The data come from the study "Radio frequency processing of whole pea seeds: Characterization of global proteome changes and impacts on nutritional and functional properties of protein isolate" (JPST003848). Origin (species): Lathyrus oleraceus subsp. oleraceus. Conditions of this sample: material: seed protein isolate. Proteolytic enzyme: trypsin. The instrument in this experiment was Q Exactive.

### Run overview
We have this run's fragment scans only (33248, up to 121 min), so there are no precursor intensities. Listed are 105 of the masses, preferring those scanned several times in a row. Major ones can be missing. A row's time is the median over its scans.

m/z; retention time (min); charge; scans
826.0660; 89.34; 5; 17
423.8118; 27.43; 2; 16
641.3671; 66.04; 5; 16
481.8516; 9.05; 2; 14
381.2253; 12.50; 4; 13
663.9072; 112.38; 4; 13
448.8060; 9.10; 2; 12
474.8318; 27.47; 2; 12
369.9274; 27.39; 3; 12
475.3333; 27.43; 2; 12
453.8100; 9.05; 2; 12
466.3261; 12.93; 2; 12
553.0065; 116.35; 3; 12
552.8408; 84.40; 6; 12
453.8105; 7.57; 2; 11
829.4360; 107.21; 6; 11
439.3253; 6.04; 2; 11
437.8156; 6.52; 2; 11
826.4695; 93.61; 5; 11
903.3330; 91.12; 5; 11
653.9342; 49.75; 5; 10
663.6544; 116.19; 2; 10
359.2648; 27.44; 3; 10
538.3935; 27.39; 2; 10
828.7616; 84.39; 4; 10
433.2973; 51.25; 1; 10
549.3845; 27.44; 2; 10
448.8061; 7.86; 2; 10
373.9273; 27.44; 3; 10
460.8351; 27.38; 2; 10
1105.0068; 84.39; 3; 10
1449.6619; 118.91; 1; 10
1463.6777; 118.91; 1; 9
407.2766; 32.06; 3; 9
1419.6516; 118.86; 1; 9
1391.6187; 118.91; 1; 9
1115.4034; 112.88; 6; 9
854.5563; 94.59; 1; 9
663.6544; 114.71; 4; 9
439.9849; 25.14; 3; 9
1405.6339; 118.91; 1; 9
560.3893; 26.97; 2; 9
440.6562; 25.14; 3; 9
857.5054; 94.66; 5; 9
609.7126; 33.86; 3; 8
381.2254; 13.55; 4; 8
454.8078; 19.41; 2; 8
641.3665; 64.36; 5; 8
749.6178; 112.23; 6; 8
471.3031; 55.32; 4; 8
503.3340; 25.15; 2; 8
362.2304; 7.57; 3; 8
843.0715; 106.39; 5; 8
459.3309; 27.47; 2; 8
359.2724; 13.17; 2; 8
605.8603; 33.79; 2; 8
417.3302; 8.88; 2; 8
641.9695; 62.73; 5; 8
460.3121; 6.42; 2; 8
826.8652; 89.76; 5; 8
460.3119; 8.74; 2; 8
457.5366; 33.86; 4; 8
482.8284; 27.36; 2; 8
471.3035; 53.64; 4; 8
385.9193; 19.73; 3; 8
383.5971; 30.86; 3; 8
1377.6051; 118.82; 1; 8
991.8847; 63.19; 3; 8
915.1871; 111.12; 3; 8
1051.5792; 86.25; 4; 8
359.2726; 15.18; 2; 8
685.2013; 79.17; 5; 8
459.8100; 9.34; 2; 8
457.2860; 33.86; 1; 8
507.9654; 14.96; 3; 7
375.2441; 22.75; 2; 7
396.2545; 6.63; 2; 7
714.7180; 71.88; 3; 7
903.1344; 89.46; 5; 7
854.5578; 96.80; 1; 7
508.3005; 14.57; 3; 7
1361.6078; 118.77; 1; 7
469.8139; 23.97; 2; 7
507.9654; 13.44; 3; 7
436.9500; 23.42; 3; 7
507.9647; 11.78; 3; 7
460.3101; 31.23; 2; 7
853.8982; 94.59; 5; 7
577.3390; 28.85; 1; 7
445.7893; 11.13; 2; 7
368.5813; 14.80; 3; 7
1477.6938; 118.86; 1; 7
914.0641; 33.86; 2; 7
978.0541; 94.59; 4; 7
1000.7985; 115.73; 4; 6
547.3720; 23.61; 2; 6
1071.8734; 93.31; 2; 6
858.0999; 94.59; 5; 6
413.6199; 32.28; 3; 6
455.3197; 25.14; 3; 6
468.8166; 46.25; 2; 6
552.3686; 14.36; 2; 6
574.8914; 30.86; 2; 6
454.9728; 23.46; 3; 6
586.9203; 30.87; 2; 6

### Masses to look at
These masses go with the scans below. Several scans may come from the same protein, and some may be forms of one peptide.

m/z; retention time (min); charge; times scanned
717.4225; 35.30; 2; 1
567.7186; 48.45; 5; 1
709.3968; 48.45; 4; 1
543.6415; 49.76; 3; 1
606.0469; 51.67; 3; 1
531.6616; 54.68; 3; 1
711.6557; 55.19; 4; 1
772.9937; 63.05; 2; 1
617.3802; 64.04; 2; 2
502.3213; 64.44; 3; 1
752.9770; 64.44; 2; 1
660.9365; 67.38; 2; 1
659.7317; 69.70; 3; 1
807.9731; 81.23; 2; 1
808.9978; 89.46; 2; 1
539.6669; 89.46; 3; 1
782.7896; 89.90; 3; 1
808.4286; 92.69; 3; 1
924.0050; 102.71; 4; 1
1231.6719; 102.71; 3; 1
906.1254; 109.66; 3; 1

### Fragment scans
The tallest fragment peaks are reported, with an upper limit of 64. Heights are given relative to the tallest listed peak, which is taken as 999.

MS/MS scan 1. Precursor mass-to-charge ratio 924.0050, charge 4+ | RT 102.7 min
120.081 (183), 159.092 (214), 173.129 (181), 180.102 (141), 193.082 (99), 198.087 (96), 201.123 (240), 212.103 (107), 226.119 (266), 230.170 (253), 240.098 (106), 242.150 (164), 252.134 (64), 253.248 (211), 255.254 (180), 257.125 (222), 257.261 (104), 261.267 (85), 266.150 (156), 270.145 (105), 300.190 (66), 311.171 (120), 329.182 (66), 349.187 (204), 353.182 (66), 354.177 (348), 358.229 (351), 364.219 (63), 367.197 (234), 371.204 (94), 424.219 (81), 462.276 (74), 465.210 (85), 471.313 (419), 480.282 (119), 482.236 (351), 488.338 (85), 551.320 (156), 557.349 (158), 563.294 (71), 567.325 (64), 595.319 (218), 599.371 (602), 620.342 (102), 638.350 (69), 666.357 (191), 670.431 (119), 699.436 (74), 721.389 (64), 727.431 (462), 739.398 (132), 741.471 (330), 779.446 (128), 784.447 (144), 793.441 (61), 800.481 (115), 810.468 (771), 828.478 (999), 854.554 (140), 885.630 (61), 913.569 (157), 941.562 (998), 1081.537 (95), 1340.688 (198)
Likeliest peptide: [+229.1629]-QLQQTLPPATLASTWSSLQPQQQIALQSILSS
Certainty: 60%
Could also be: n/a
Annotated peaks:
m/z 159.092: W immonium
m/z 193.082: y2
m/z 230.170: tag ion
m/z 252.134: PAT-H2O internal
m/z 266.150: PPA internal
m/z 270.145: PAT internal
m/z 311.171: SLQ-H2O internal
m/z 329.182: SLQ internal
m/z 354.177: QPQ internal
m/z 358.229: b1
m/z 367.197: PPAT internal
m/z 471.313: b2
m/z 480.282: PPATL internal
m/z 482.236: QPQQ internal
m/z 551.320: PPATLA internal
m/z 595.319: PQQQI internal
m/z 599.371: b3
m/z 666.357: PQQQIA internal
m/z 699.436: a4
m/z 727.431: b4
m/z 800.481: a5
m/z 810.468: b5-H2O
m/z 828.478: b5
m/z 913.569: a6
m/z 941.562: b6

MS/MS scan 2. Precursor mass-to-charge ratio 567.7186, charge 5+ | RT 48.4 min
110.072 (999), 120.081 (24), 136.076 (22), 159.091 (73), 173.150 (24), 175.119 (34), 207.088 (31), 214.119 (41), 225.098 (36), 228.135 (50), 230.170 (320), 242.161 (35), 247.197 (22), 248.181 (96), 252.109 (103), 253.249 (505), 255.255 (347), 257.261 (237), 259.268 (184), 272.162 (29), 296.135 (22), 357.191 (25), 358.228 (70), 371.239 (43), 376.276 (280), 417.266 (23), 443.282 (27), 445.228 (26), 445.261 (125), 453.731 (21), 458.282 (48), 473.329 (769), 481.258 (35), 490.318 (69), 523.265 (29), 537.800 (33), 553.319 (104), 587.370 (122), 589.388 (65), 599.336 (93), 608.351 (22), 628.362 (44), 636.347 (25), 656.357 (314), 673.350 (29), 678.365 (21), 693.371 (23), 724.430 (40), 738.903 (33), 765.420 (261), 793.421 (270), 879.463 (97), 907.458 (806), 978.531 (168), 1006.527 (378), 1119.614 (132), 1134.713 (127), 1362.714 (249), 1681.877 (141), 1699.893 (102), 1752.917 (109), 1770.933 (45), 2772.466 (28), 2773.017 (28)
Likeliest peptide: [+229.1629]-QSPGGHNVIWGLHSALNIHNPK[+229.1629]
Certainty: 99%
Could also be: n/a
Annotated peaks:
m/z 110.072: H immonium
m/z 159.091: W immonium
m/z 207.088: HS-H2O internal
m/z 214.119: NV internal
m/z 225.098: HS internal
m/z 228.135: LN internal
m/z 230.170: tag ion
m/z 252.109: HN internal
m/z 272.162: SAL internal
m/z 296.135: HSA internal
m/z 357.191: IWG internal
m/z 358.228: b1
m/z 376.276: y1
m/z 417.266: a2
m/z 445.228: b7-H2O++
m/z 445.261: b2
m/z 473.329: y2
m/z 587.370: y3
m/z 599.336: b4
m/z 628.362: a5
m/z 656.357: b5
m/z 673.350: b11-NH3++
m/z 724.430: y4
m/z 765.420: a6
m/z 793.421: b6
m/z 879.463: a7
m/z 907.458: b7
m/z 978.531: a8
m/z 1006.527: b8
m/z 1119.614: b9
m/z 1362.714: b11
m/z 1681.877: b14-H2O
m/z 1699.893: b14
m/z 1752.917: b15-H2O
m/z 1770.933: b15

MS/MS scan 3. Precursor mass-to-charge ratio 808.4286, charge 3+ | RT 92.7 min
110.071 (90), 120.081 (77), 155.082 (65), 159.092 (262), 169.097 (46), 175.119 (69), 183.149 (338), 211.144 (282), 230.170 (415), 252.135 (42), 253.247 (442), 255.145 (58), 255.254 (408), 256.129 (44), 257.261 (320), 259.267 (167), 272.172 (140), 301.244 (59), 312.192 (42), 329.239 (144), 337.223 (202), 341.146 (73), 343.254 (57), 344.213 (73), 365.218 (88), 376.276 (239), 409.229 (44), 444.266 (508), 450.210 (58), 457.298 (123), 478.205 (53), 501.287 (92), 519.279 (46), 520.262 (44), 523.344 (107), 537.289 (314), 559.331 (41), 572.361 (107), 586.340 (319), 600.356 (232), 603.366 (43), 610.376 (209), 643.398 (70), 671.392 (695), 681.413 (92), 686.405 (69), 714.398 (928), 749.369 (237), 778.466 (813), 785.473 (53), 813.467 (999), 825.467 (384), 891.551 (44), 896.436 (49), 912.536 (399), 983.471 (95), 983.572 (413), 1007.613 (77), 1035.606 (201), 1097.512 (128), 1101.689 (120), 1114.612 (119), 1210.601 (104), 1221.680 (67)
Likeliest peptide: [+229.1629]-NLEQVVAMVLNSFPDQHPR
Certainty: 99%
Could also be: n/a
Annotated peaks:
m/z 110.071: H immonium
m/z 120.081: F immonium
m/z 175.119: y1
m/z 230.170: tag ion
m/z 255.145: y2-NH3
m/z 272.172: y2
m/z 341.146: PDQ internal
m/z 344.213: b1
m/z 409.229: y3
m/z 457.298: b2
m/z 478.205: PDQH internal
m/z 519.279: y4-H2O
m/z 520.262: y4-NH3
m/z 537.289: y4
m/z 586.340: b3
m/z 686.405: a4
m/z 714.398: b4
m/z 749.369: y6
m/z 785.473: a5
m/z 813.467: b5
m/z 896.436: y7
m/z 912.536: b6
m/z 983.471: y8
m/z 983.572: b7
m/z 1097.512: y9
m/z 1114.612: b8
m/z 1210.601: y10

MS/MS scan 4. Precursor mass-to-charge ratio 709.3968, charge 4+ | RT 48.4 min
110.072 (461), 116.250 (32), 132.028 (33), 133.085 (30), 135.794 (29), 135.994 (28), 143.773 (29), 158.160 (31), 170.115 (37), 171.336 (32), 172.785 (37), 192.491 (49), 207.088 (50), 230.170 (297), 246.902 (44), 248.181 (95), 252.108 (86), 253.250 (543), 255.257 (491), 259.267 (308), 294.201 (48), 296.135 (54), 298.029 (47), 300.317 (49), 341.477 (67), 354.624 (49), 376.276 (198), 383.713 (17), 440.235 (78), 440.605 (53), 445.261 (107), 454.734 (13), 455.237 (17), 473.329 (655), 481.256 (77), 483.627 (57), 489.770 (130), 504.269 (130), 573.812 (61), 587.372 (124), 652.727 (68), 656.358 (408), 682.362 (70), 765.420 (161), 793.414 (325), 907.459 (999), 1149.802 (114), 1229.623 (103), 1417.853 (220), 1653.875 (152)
The same neutral mass as scan 2, in a different charge state and at about the same time. Shared peaks include scan 2's b2, b5, b6, b7, y1, y2 and y3.
Likeliest peptide: [+229.1629]-QSPGGHNVIWGLHSALNIHNPK[+229.1629]
Certainty: 90%
Could also be: n/a
Annotated peaks:
m/z 110.072: H immonium
m/z 230.170: tag ion
m/z 252.108: HN internal
m/z 296.135: HSA internal
m/z 376.276: y1
m/z 445.261: b2
m/z 473.329: y2
m/z 587.372: y3
m/z 656.358: b5
m/z 765.420: a6
m/z 793.414: b6
m/z 907.459: b7

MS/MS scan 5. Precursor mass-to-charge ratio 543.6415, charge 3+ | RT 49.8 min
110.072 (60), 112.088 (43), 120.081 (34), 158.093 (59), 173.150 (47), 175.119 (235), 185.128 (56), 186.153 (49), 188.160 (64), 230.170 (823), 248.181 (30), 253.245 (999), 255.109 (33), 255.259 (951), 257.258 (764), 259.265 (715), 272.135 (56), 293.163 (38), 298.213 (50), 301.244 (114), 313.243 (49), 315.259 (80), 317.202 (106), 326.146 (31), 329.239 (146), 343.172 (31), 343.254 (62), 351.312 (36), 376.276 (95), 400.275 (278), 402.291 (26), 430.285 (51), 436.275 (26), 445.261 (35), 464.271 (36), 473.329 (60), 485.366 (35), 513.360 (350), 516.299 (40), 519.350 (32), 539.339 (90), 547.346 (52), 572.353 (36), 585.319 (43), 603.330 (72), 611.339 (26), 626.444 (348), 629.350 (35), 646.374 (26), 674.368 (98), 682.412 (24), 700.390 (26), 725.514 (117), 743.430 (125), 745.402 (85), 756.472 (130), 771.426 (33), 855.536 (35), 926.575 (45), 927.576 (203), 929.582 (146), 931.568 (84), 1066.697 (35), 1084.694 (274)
Likeliest peptide: [+229.1629]-TNASAALAAGIFHR
Certainty: 90%
Could also be: n/a
Annotated peaks:
m/z 110.072: H immonium
m/z 112.088: R-NH3 immonium
m/z 120.081: F immonium
m/z 158.093: y1-NH3
m/z 175.119: y1
m/z 230.170: tag ion
m/z 445.261: b2
m/z 516.299: b3
m/z 585.319: b4-H2O
m/z 603.330: b4
m/z 629.350: y5
m/z 646.374: a5
m/z 674.368: b5
m/z 700.390: y6
m/z 745.402: b6
m/z 771.426: y7
Looks chimeric with: [+229.1629]-VALLVANR (2+), giving b2 400.275, b3 513.360, y5 572.353, b4 626.444, b5 725.514, y7 756.472

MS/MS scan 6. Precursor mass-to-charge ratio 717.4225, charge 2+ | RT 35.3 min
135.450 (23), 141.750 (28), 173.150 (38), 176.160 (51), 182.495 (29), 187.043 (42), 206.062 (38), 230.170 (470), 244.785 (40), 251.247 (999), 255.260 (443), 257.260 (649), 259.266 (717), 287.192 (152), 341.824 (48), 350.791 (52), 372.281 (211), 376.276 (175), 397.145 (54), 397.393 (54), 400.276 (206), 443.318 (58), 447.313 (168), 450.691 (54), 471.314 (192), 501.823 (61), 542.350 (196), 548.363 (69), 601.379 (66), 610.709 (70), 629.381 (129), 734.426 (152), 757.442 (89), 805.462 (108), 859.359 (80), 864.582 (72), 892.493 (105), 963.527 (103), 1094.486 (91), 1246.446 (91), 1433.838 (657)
Likeliest peptide: [+229.1629]-GLAASAGETAK[+229.1629]
Certainty: 99%
Could also be: n/a
Annotated peaks:
m/z 230.170: tag ion
m/z 287.192: b1
m/z 372.281: a2
m/z 376.276: y1
m/z 400.276: b2
m/z 443.318: a3
m/z 447.313: y2
m/z 471.314: b3
m/z 542.350: b4
m/z 548.363: y3
m/z 629.381: b5
m/z 734.426: y5
m/z 757.442: b7
m/z 805.462: y6
m/z 892.493: y7
m/z 963.527: y8
m/z 1433.838: prec

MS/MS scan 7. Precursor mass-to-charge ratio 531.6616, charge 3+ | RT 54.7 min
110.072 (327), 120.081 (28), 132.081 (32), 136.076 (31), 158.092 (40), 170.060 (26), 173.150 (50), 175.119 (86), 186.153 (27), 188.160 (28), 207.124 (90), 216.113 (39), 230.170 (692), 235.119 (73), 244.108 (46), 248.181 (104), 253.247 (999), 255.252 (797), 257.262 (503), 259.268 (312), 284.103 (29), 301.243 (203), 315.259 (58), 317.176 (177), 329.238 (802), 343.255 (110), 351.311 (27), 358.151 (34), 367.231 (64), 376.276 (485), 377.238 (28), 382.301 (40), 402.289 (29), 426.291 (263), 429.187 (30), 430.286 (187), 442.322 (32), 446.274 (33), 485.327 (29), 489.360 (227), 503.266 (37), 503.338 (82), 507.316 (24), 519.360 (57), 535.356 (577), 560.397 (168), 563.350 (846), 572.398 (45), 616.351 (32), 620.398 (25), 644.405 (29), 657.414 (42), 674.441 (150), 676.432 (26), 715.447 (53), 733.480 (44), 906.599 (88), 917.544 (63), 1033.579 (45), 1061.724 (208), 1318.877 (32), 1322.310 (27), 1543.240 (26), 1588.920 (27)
Likeliest peptide: [+229.1629]-VPHIGWNALK[+229.1629]
Certainty: 99%
Could also be: n/a
Annotated peaks:
m/z 110.072: H immonium
m/z 207.124: PH-CO internal
m/z 216.113: GW-CO internal
m/z 230.170: tag ion
m/z 235.119: PH internal
m/z 244.108: GW internal
m/z 301.243: a1
m/z 329.238: b1
m/z 358.151: GWN internal
m/z 367.231: b5++
m/z 376.276: y1
m/z 426.291: b2
m/z 429.187: GWNA internal
m/z 489.360: y2
m/z 535.356: a3
m/z 560.397: y3
m/z 563.350: b3
m/z 657.414: y4-NH3
m/z 674.441: y4
m/z 676.432: b4
m/z 715.447: b5-H2O
m/z 917.544: y6
m/z 1033.579: b7

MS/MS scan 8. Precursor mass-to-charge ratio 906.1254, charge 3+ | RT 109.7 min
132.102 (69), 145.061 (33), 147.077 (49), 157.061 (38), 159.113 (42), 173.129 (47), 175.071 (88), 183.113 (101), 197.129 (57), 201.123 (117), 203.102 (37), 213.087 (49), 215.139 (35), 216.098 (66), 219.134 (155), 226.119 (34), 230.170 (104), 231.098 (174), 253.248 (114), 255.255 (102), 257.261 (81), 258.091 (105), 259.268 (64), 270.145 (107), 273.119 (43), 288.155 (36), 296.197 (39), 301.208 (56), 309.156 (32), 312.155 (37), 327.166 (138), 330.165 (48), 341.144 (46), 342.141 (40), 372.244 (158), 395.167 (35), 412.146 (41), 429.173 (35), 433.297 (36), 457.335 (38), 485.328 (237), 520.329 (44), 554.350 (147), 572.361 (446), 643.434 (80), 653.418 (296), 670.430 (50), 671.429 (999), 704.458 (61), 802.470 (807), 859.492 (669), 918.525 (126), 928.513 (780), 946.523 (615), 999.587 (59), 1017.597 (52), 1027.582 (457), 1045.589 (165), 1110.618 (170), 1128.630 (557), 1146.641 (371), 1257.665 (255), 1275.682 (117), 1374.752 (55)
Likeliest peptide: [+229.1629]-AALSVMGSVTEVLTAMSSSSGNTSSL
Certainty: 99%
Could also be: n/a
Annotated peaks:
m/z 132.102: y1
m/z 145.061: GS internal
m/z 147.077: SS-CO internal
m/z 157.061: SS-H2O internal
m/z 175.071: SS internal
m/z 197.129: LT-H2O internal
m/z 201.123: y2-H2O
m/z 203.102: TE-CO internal
m/z 213.087: TE-H2O internal
m/z 215.139: LT internal
m/z 216.098: NT internal
m/z 219.134: y2
m/z 230.170: tag ion
m/z 231.098: TE internal
m/z 273.119: GNT internal
m/z 288.155: y3-H2O
m/z 301.208: b1
m/z 312.155: VTE-H2O internal
m/z 330.165: VTE internal
m/z 372.244: b2
m/z 457.335: a3
m/z 485.328: b3
m/z 554.350: b4-H2O
m/z 572.361: b4
m/z 643.434: a5
m/z 653.418: b5-H2O
m/z 671.429: b5
m/z 802.470: b6
m/z 859.492: b7
m/z 918.525: a8
m/z 928.513: b8-H2O
m/z 946.523: b8
m/z 1017.597: a9
m/z 1027.582: b9-H2O
m/z 1045.589: b9
m/z 1128.630: b10-H2O
m/z 1146.641: b10
m/z 1257.665: b11-H2O
m/z 1275.682: b11
m/z 1374.752: b12

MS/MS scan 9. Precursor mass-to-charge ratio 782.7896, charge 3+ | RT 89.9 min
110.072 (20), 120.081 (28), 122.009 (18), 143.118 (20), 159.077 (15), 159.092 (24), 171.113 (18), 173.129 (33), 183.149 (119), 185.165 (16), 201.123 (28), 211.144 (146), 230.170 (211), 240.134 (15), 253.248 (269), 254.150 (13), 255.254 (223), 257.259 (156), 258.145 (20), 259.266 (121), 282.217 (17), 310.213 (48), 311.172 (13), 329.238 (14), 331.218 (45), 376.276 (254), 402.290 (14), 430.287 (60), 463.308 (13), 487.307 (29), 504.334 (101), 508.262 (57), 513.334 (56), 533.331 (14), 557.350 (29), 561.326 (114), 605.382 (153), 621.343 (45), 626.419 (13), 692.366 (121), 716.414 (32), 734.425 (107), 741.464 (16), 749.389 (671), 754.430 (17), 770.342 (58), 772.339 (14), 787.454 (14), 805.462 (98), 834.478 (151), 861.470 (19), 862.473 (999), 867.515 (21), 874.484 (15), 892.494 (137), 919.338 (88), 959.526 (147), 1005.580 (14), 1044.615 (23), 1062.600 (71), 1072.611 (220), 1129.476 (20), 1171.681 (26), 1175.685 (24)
Likeliest peptide: [+229.1629]-TVMMGLPLVLGISAETQK[+229.1629]
Certainty: 99%
Could also be: n/a
Annotated peaks:
m/z 143.118: GL-CO internal
m/z 159.077: SA internal
m/z 171.113: GL internal
m/z 173.129: IS-CO internal
m/z 183.149: LP-CO internal
m/z 201.123: IS internal
m/z 211.144: LP internal
m/z 230.170: tag ion
m/z 240.134: GIS-H2O internal
m/z 258.145: GIS internal
m/z 310.213: PLV internal
m/z 331.218: b1
m/z 376.276: y1
m/z 402.290: a2
m/z 430.287: b2
m/z 487.307: y2-NH3
m/z 504.334: y2
m/z 533.331: a3
m/z 561.326: b3
m/z 605.382: y3
m/z 692.366: b4
m/z 716.414: y4-H2O
m/z 734.425: y4
m/z 749.389: b5
m/z 787.454: y5-H2O
m/z 805.462: y5
m/z 834.478: a6
m/z 862.473: b6
m/z 874.484: y6-H2O
m/z 892.494: y6
m/z 959.526: b7
m/z 1005.580: y7
m/z 1044.615: a8
m/z 1062.600: y8
m/z 1072.611: b8
m/z 1171.681: b9
m/z 1175.685: y9

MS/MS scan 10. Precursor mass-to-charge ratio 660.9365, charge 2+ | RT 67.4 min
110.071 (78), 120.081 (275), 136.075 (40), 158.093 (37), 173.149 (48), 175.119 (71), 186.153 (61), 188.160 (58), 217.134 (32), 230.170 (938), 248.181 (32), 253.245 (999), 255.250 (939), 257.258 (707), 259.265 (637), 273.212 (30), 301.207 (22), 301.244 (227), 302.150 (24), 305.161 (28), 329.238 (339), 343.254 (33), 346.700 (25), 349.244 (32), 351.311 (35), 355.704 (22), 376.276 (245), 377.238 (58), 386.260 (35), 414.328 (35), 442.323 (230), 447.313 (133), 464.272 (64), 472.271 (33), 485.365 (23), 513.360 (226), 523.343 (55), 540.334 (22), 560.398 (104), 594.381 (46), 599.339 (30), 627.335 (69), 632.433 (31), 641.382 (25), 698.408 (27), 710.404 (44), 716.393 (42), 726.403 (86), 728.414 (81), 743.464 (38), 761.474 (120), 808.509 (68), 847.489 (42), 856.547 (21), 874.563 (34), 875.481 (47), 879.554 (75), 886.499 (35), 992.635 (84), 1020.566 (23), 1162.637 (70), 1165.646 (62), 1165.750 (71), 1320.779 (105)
Likeliest peptide: [+229.1629]-VLAFTLAK[+229.1629]
Certainty: 99%
Could also be: n/a
Annotated peaks:
m/z 120.081: F immonium
m/z 230.170: tag ion
m/z 301.244: a1
m/z 329.238: b1
m/z 376.276: y1
m/z 414.328: a2
m/z 442.323: b2
m/z 447.313: y2
m/z 485.365: a3
m/z 513.360: b3
m/z 560.398: y3
m/z 743.464: b5-H2O
m/z 761.474: b5
m/z 808.509: y5
m/z 856.547: b6-H2O
m/z 874.563: b6
m/z 879.554: y6
m/z 992.635: y7

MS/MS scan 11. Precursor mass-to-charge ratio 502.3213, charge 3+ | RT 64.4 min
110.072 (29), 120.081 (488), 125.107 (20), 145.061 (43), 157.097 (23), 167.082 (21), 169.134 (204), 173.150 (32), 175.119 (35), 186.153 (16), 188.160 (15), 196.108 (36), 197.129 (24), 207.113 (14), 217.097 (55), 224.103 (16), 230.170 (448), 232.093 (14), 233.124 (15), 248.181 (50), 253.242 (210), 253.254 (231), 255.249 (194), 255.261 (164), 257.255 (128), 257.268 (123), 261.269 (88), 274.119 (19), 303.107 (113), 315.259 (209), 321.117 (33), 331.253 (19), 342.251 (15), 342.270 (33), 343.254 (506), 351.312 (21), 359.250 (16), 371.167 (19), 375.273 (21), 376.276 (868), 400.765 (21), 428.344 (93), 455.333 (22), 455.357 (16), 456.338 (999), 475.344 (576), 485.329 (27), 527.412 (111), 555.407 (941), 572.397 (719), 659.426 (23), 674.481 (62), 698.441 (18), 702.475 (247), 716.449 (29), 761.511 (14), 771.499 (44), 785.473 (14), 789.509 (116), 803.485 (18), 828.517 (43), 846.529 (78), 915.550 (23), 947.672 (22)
Likeliest peptide: [+229.1629]-IIVFSGSPVK[+229.1629]
Certainty: 99%
Could also be: n/a
Annotated peaks:
m/z 120.081: F immonium
m/z 145.061: SG internal
m/z 169.134: PV-CO internal
m/z 197.129: PV internal
m/z 230.170: tag ion
m/z 232.093: SGS internal
m/z 315.259: a1
m/z 343.254: b1
m/z 359.250: y1-NH3
m/z 376.276: y1
m/z 428.344: a2
m/z 456.338: b2
m/z 475.344: y2
m/z 527.412: a3
m/z 555.407: b3
m/z 572.397: y3
m/z 659.426: y4
m/z 674.481: a4
m/z 698.441: y5-H2O
m/z 702.475: b4
m/z 716.449: y5
m/z 761.511: a5
m/z 771.499: b5-H2O
m/z 785.473: y6-H2O
m/z 789.509: b5
m/z 803.485: y6
m/z 828.517: b6-H2O
m/z 846.529: b6
m/z 915.550: b7-H2O

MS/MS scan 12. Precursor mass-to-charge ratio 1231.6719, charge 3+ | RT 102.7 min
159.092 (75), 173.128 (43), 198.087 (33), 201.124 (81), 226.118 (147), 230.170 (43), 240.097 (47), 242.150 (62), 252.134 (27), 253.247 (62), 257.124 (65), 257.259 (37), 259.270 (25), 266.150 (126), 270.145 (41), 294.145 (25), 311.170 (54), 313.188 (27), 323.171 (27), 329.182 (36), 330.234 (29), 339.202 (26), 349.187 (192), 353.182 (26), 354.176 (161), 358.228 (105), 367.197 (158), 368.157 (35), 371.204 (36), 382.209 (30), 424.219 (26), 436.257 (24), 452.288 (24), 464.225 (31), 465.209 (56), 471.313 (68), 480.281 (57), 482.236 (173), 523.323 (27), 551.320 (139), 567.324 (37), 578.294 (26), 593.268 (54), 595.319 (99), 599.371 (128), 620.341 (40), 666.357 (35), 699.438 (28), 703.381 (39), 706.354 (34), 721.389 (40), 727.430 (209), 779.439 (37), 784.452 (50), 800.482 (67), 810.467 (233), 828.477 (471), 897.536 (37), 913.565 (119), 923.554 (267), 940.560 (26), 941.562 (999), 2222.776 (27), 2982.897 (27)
Likeliest peptide: [+229.1629]-QLQQTLPPATLASTWSSLQPQQQIALQSILSS
Certainty: 60%
Could also be: n/a
Annotated peaks:
m/z 159.092: W immonium
m/z 173.128: SL-CO internal
m/z 201.124: SL internal
m/z 226.118: QP internal
m/z 230.170: tag ion
m/z 242.150: LQ internal
m/z 252.134: PAT-H2O internal
m/z 257.124: QQ internal
m/z 266.150: PPA internal
m/z 270.145: PAT internal
m/z 311.170: SLQ-H2O internal
m/z 313.188: QIA internal
m/z 329.182: SLQ internal
m/z 330.234: a1
m/z 339.202: LQP internal
m/z 354.176: QPQ internal
m/z 358.228: b1
m/z 367.197: PPAT internal
m/z 471.313: b2
m/z 480.281: PPATL internal
m/z 482.236: QPQQ internal
m/z 551.320: PPATLA internal
m/z 595.319: PQQQI internal
m/z 599.371: b3
m/z 666.357: PQQQIA internal
m/z 699.438: a4
m/z 727.430: b4
m/z 800.482: a5
m/z 810.467: b5-H2O
m/z 828.477: b5
m/z 913.565: a6
m/z 923.554: b6-H2O
m/z 941.562: b6

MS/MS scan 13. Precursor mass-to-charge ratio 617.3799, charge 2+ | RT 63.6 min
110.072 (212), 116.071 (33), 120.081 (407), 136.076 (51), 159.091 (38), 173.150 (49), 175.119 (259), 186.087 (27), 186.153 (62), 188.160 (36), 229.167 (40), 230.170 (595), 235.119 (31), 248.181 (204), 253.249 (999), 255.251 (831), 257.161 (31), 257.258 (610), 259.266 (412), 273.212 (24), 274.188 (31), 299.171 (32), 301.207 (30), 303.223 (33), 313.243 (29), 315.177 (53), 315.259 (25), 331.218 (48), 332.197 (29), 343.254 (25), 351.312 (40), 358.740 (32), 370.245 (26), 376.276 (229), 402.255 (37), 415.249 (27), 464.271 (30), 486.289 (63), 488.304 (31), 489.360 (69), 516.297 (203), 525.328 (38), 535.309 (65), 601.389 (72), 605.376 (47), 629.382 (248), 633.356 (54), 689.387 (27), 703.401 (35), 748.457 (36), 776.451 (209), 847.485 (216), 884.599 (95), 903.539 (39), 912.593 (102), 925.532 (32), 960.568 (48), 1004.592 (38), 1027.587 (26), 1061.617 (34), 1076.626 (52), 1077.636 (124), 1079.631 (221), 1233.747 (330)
Likeliest peptide: [+229.1629]-TANLFALVR
Certainty: 99%
Could also be: n/a
Annotated peaks:
m/z 120.081: F immonium
m/z 175.119: y1
m/z 230.170: tag ion
m/z 257.161: y2-NH3
m/z 274.188: y2
m/z 299.171: ANL internal
m/z 303.223: a1
m/z 331.218: b1
m/z 332.197: LFA internal
m/z 370.245: y3-NH3
m/z 402.255: b2
m/z 488.304: a3
m/z 516.297: b3
m/z 601.389: a4
m/z 605.376: y5
m/z 629.382: b4
m/z 748.457: a5
m/z 776.451: b5
m/z 847.485: b6
m/z 903.539: y8
m/z 960.568: b7
m/z 1233.747: prec

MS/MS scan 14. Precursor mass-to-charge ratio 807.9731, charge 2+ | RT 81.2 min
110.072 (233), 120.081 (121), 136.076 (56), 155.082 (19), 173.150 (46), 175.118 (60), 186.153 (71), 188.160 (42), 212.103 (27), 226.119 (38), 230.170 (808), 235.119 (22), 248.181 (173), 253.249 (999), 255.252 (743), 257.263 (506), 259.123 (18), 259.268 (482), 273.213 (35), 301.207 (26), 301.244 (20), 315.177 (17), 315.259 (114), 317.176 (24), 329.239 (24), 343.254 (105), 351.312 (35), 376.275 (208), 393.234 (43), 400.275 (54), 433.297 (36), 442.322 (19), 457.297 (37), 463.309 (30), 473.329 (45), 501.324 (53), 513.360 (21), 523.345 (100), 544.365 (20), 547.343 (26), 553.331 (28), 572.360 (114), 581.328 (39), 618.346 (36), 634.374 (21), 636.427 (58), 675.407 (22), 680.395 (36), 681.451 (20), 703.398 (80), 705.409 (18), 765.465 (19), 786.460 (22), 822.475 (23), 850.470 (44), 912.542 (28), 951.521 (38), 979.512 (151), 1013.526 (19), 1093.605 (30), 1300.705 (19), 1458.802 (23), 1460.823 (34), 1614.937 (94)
Likeliest peptide: [+229.1629]-IGTAMFEIFK[+229.1629]
Certainty: 99%
Could also be: n/a
Annotated peaks:
m/z 120.081: F immonium
m/z 230.170: tag ion
m/z 315.259: a1
m/z 343.254: b1
m/z 376.275: y1
m/z 400.275: b2
m/z 473.329: a3
m/z 501.324: b3
m/z 523.345: y2
m/z 544.365: a4
m/z 572.360: b4
m/z 636.427: y3
m/z 675.407: a5
m/z 703.398: b5
m/z 765.465: y4
m/z 822.475: a6
m/z 850.470: b6
m/z 912.542: y5
m/z 951.521: a7
m/z 979.512: b7
m/z 1614.937: prec

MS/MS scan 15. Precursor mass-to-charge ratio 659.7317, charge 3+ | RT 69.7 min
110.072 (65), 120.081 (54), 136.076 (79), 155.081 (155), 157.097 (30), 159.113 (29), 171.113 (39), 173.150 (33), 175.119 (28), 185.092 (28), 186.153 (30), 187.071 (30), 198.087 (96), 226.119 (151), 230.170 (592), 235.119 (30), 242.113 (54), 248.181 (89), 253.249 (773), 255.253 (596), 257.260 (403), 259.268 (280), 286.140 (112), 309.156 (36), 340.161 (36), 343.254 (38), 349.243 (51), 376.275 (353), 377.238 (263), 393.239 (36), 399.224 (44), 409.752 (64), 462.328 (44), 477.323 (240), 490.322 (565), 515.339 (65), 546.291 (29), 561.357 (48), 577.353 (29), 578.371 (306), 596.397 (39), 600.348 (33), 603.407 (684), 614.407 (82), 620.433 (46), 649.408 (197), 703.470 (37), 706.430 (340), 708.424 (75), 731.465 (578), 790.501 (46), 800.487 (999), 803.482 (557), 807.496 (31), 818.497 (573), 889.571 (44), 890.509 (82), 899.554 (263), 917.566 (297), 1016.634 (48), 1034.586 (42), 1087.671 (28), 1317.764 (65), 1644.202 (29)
Likeliest peptide: [+229.1629]-FLLQSVVASPGATTK[+229.1629]
Certainty: 99%
Could also be: n/a
Annotated peaks:
m/z 120.081: F immonium
m/z 155.081: PG internal
m/z 157.097: SP-CO internal
m/z 171.113: VA internal
m/z 185.092: SP internal
m/z 226.119: PGA internal
m/z 230.170: tag ion
m/z 242.113: SPG internal
m/z 349.243: a1
m/z 376.275: y1
m/z 377.238: b1
m/z 393.239: y6-H2O++
m/z 462.328: a2
m/z 477.323: y2
m/z 490.322: b2
m/z 578.371: y3
m/z 603.407: b3
m/z 649.408: y4
m/z 703.470: a4
m/z 706.430: y5
m/z 731.465: b4
m/z 790.501: a5
m/z 800.487: b5-H2O
m/z 803.482: y6
m/z 818.497: b5
m/z 889.571: a6
m/z 890.509: y7
m/z 899.554: b6-H2O
m/z 917.566: b6
m/z 1016.634: b7
m/z 1087.671: b8

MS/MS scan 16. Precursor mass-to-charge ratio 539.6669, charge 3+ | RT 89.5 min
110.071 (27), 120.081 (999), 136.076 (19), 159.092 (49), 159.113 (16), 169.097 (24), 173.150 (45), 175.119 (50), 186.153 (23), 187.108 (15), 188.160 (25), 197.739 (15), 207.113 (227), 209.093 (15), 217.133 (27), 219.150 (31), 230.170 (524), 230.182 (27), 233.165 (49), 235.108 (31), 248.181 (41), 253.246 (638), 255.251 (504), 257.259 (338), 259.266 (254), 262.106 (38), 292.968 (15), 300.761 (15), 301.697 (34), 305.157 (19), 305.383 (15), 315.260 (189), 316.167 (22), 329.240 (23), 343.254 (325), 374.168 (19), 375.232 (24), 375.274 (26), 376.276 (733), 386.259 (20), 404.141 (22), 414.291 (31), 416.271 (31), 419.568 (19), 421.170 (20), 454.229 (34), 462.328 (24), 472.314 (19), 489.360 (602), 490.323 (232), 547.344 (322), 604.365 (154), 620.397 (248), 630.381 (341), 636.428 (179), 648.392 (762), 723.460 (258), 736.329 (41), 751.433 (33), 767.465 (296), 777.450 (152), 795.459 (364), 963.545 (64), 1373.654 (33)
Likeliest peptide: [+229.1629]-IFGTFVSFLK[+229.1629]
Certainty: 99%
Could also be: n/a
Annotated peaks:
m/z 120.081: F immonium
m/z 159.113: VS-CO internal
m/z 169.097: VS-H2O internal
m/z 187.108: VS internal
m/z 207.113: SF-CO internal
m/z 230.170: tag ion
m/z 235.108: SF internal
m/z 315.260: a1
m/z 343.254: b1
m/z 376.276: y1
m/z 462.328: a2
m/z 472.314: b2-H2O
m/z 489.360: y2
m/z 490.323: b2
m/z 547.344: b3
m/z 620.397: a4
m/z 630.381: b4-H2O
m/z 636.428: y3
m/z 648.392: b4
m/z 723.460: y4
m/z 767.465: a5
m/z 777.450: b5-H2O
m/z 795.459: b5
m/z 963.545: b7-H2O

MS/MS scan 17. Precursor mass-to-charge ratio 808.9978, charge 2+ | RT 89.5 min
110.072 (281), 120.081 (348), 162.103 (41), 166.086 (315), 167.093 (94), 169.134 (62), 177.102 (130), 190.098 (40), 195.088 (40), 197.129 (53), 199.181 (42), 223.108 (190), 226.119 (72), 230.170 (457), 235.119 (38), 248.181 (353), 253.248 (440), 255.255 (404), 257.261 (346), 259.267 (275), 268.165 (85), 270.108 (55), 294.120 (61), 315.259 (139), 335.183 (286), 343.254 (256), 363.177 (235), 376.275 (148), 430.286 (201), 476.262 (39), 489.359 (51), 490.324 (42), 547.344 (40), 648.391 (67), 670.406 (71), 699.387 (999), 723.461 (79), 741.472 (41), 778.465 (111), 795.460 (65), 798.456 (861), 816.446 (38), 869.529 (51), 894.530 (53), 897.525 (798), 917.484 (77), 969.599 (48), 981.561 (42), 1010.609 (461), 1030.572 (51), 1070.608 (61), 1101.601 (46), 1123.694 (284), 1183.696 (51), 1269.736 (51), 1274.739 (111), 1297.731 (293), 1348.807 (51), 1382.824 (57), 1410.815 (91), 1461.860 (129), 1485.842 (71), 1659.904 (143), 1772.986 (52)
Same neutral mass as scan 16, at another charge and at about the same time. Shared peaks include scan 16's b1, b2, b3, b4, b5, y1, y2 and y4.
Likeliest peptide: [+229.1629]-IFGTFVSFLK[+229.1629]
Certainty: 90%
Could also be: n/a
Annotated peaks:
m/z 120.081: F immonium
m/z 230.170: tag ion
m/z 315.259: a1
m/z 343.254: b1
m/z 376.275: y1
m/z 489.359: y2
m/z 490.324: b2
m/z 547.344: b3
m/z 648.391: b4
m/z 723.461: y4
m/z 795.460: b5
m/z 894.530: b6
m/z 969.599: y6
m/z 981.561: b7
m/z 1274.739: y9

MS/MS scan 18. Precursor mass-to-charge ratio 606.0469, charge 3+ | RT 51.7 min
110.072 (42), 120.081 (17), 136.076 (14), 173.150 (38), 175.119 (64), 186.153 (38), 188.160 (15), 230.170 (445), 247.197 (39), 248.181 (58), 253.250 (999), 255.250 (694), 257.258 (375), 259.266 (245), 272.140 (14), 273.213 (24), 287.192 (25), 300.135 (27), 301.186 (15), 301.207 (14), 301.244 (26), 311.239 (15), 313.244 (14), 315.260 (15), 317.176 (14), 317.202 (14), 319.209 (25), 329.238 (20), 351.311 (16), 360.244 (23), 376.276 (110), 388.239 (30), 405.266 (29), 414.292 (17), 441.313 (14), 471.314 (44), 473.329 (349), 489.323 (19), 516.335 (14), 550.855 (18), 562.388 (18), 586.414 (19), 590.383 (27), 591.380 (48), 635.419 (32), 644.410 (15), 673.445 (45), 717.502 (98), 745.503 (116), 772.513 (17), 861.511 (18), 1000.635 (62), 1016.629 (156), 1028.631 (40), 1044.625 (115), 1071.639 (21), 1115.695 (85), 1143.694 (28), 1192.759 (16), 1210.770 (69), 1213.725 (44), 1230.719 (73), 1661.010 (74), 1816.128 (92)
Likeliest peptide: [+229.1629]-TK[+229.1629]GRDVVEPK[+229.1629]
Certainty: 60%
Could also be: n/a
Annotated peaks:
m/z 230.170: tag ion
m/z 376.276: y1
m/z 473.329: y2
m/z 717.502: a3
m/z 745.503: b3
m/z 1016.629: b5
m/z 1071.639: y7
m/z 1115.695: b6
m/z 1816.128: prec

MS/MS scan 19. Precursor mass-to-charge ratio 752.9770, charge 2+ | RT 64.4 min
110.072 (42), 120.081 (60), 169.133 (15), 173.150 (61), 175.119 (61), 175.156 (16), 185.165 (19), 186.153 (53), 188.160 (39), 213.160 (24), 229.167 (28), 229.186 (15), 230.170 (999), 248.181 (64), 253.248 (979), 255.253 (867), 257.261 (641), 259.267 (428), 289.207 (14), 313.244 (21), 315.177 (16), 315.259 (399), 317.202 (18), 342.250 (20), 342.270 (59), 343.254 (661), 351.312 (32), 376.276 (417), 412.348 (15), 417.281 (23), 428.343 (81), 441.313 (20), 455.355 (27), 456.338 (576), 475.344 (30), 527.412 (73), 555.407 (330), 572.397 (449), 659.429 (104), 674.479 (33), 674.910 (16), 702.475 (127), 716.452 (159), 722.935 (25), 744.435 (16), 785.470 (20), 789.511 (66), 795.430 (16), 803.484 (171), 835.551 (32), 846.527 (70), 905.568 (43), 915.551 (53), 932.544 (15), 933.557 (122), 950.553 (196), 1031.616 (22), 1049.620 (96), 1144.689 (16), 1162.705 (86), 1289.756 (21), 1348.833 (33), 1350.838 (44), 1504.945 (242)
The same neutral mass as scan 11, in a different charge state and at about the same time. The peaks in common include that scan's b5, b6, y1, y2, y3, y4, y5 and y6.
Likeliest peptide: [+229.1629]-IIVFSGSPVK[+229.1629]
Certainty: 99%
Could also be: n/a
Annotated peaks:
m/z 120.081: F immonium
m/z 185.165: IV-CO internal
m/z 213.160: IV internal
m/z 230.170: tag ion
m/z 315.259: a1
m/z 343.254: b1
m/z 376.276: y1
m/z 428.343: a2
m/z 456.338: b2
m/z 475.344: y2
m/z 527.412: a3
m/z 555.407: b3
m/z 572.397: y3
m/z 659.429: y4
m/z 674.479: a4
m/z 702.475: b4
m/z 716.452: y5
m/z 785.470: y6-H2O
m/z 789.511: b5
m/z 803.484: y6
m/z 846.527: b6
m/z 905.568: a7
m/z 915.551: b7-H2O
m/z 932.544: y7-H2O
m/z 933.557: b7
m/z 950.553: y7
m/z 1031.616: y8-H2O
m/z 1049.620: y8
m/z 1144.689: y9-H2O
m/z 1162.705: y9
m/z 1504.945: prec

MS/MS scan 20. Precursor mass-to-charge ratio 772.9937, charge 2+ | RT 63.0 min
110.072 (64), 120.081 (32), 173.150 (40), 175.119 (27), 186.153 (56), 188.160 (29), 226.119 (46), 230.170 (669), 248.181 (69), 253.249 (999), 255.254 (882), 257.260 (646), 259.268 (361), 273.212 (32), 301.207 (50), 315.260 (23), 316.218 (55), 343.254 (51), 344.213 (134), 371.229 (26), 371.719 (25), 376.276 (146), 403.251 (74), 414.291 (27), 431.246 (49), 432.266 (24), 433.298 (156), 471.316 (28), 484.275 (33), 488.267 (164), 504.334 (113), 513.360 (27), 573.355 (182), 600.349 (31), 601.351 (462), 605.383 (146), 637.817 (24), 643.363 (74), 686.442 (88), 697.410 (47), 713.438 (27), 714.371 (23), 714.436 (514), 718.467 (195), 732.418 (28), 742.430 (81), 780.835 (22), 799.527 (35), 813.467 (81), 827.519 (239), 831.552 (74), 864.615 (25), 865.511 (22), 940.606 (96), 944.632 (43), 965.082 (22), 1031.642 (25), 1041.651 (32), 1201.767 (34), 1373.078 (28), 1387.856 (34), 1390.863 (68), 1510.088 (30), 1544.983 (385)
Likeliest peptide: [+229.1629]-NSGLLILTAGK[+229.1629]
Certainty: 99%
Could also be: n/a
Annotated peaks:
m/z 230.170: tag ion
m/z 316.218: a1
m/z 344.213: b1
m/z 371.229: SGLL internal
m/z 376.276: y1
m/z 403.251: a2
m/z 431.246: b2
m/z 433.298: y2
m/z 488.267: b3
m/z 504.334: y3
m/z 573.355: a4
m/z 601.351: b4
m/z 605.383: y4
m/z 686.442: a5
m/z 697.410: b5-NH3
m/z 714.436: b5
m/z 718.467: y5
m/z 799.527: a6
m/z 827.519: b6
m/z 831.552: y6
m/z 940.606: b7
m/z 944.632: y7
m/z 1041.651: b8
m/z 1201.767: y10
m/z 1544.983: prec

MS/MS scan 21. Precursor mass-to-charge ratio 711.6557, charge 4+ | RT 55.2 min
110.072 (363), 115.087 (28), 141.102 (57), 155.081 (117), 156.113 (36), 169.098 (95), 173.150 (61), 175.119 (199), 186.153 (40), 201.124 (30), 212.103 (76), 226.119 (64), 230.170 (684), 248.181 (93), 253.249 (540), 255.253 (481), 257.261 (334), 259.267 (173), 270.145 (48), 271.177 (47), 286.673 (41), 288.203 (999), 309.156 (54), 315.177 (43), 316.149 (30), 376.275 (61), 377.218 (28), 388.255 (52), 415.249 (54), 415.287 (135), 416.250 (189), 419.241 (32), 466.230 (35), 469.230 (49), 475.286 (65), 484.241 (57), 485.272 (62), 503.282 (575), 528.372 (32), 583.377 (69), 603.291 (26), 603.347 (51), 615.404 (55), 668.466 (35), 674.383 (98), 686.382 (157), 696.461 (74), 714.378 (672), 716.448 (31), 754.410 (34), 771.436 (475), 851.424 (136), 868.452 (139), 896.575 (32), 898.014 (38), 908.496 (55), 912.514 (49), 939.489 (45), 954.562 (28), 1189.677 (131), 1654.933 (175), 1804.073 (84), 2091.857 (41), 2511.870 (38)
Likeliest peptide: [+229.1629]-WSPNPGATSIGK[+229.1629]PAIHPATVDLR
Certainty: 99%
Could also be: n/a
Annotated peaks:
m/z 110.072: H immonium
m/z 141.102: PA-CO internal
m/z 155.081: PG internal
m/z 169.098: PA internal
m/z 175.119: y1
m/z 201.124: SI internal
m/z 212.103: PN internal
m/z 226.119: PGA internal
m/z 230.170: tag ion
m/z 270.145: PAT internal
m/z 271.177: y2-NH3
m/z 288.203: y2
m/z 309.156: PNP internal
m/z 316.149: TVD internal
m/z 377.218: y7-H2O++
m/z 388.255: a1
m/z 415.287: GK[+229.1629] internal
m/z 416.250: b1
m/z 419.241: PAIH internal
m/z 475.286: a2
m/z 484.241: PATVD internal
m/z 485.272: b2-H2O
m/z 503.282: b2
m/z 528.372: IGK[+229.1629] internal
m/z 583.377: GK[+229.1629]PA internal
m/z 603.347: y5
m/z 615.404: SIGK[+229.1629] internal
m/z 674.383: y6
m/z 686.382: a4
m/z 714.378: b4
m/z 754.410: y7-NH3
m/z 771.436: y7
m/z 851.424: b6-NH3
m/z 868.452: b6
m/z 908.496: y8
m/z 939.489: b7
m/z 1189.677: y11
m/z 1654.933: b12
m/z 1804.073: y15

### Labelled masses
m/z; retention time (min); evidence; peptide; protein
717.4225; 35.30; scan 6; [+229.1629]-GLAASAGETAK[+229.1629]; SBP65
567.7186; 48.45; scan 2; [+229.1629]-QSPGGHNVIWGLHSALNIHNPK[+229.1629]; PFP-ALPHA
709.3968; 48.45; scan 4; [+229.1629]-QSPGGHNVIWGLHSALNIHNPK[+229.1629]; PFP-ALPHA
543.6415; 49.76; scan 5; [+229.1629]-TNASAALAAGIFHR; Imidazole glycerol phosphate synthase hisHF (A0A9D4WXC4)
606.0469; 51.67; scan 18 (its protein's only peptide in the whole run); [+229.1629]-TK[+229.1629]GRDVVEPK[+229.1629] (uncertain); Uncharacterized protein (A0A9D5ATY3), if the peptide is right (rests on one peptide)
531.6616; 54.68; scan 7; [+229.1629]-VPHIGWNALK[+229.1629]; Imidazole glycerol phosphate synthase hisHF (A0A9D4WXC4)
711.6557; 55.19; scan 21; [+229.1629]-WSPNPGATSIGK[+229.1629]PAIHPATVDLR; PFP-ALPHA
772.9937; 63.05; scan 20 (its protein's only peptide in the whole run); [+229.1629]-NSGLLILTAGK[+229.1629]; acetylornithine transaminase (A0A9D5B529) (rests on one peptide)
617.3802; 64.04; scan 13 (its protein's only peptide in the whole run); [+229.1629]-TANLFALVR; Long-chain-alcohol oxidase (A0A9D4XWW0) (rests on one peptide)
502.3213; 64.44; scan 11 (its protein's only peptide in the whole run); [+229.1629]-IIVFSGSPVK[+229.1629]; 26S proteasome non-ATPase regulatory subunit 4 homolog (A0A9D5AU64) (rests on one peptide)
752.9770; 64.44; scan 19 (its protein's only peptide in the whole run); [+229.1629]-IIVFSGSPVK[+229.1629]; 26S proteasome non-ATPase regulatory subunit 4 homolog (A0A9D5AU64) (rests on one peptide)
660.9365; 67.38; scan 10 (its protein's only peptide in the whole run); [+229.1629]-VLAFTLAK[+229.1629]; Ureidoglycolate hydrolase (A0A9D5A541) (rests on one peptide)
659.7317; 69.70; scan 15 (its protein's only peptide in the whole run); [+229.1629]-FLLQSVVASPGATTK[+229.1629]; Vesicle-associated protein 1-2 (A0A9D4VZI9) (rests on one peptide)
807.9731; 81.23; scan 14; [+229.1629]-IGTAMFEIFK[+229.1629]; Succinate--CoA ligase [ADP-forming] subunit alpha, mitochondrial (A0A9D5BK66)
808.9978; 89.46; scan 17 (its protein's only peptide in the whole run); [+229.1629]-IFGTFVSFLK[+229.1629]; Glutathione S-transferase dhar2 (A0A9D5ADR7) (rests on one peptide)
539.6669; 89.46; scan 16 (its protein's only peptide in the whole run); [+229.1629]-IFGTFVSFLK[+229.1629]; Glutathione S-transferase dhar2 (A0A9D5ADR7) (rests on one peptide)
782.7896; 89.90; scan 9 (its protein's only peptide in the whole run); [+229.1629]-TVMMGLPLVLGISAETQK[+229.1629]; Seipin-1 (A0A9D4XY14) (rests on one peptide)
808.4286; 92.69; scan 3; [+229.1629]-NLEQVVAMVLNSFPDQHPR; Uncharacterized protein (A0A9D4VKG7)
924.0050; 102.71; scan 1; [+229.1629]-QLQQTLPPATLASTWSSLQPQQQIALQSILSS (uncertain); Uncharacterized protein (A0A9D4VKG7), if the peptide is right
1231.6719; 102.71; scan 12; [+229.1629]-QLQQTLPPATLASTWSSLQPQQQIALQSILSS (uncertain); Uncharacterized protein (A0A9D4VKG7), if the peptide is right
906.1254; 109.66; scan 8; [+229.1629]-AALSVMGSVTEVLTAMSSSSGNTSSL; PFP-ALPHA

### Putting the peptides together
- Scans 2, 4, 8 and 21: 3 peptides of Pyrophosphate--fructose 6-phosphate 1-phosphotransferase subunit alpha (PFP-ALPHA, A0A9D4WAF6). These scans cover residues 97-118, 493-515 and 591-616 of its 616 residues.
- Scans 5 and 7: 2 peptides of Imidazole glycerol phosphate synthase hisHF (KIW84_054929, A0A9D4WXC4). These scans cover residues 166-175 and 546-559 of its 580 residues.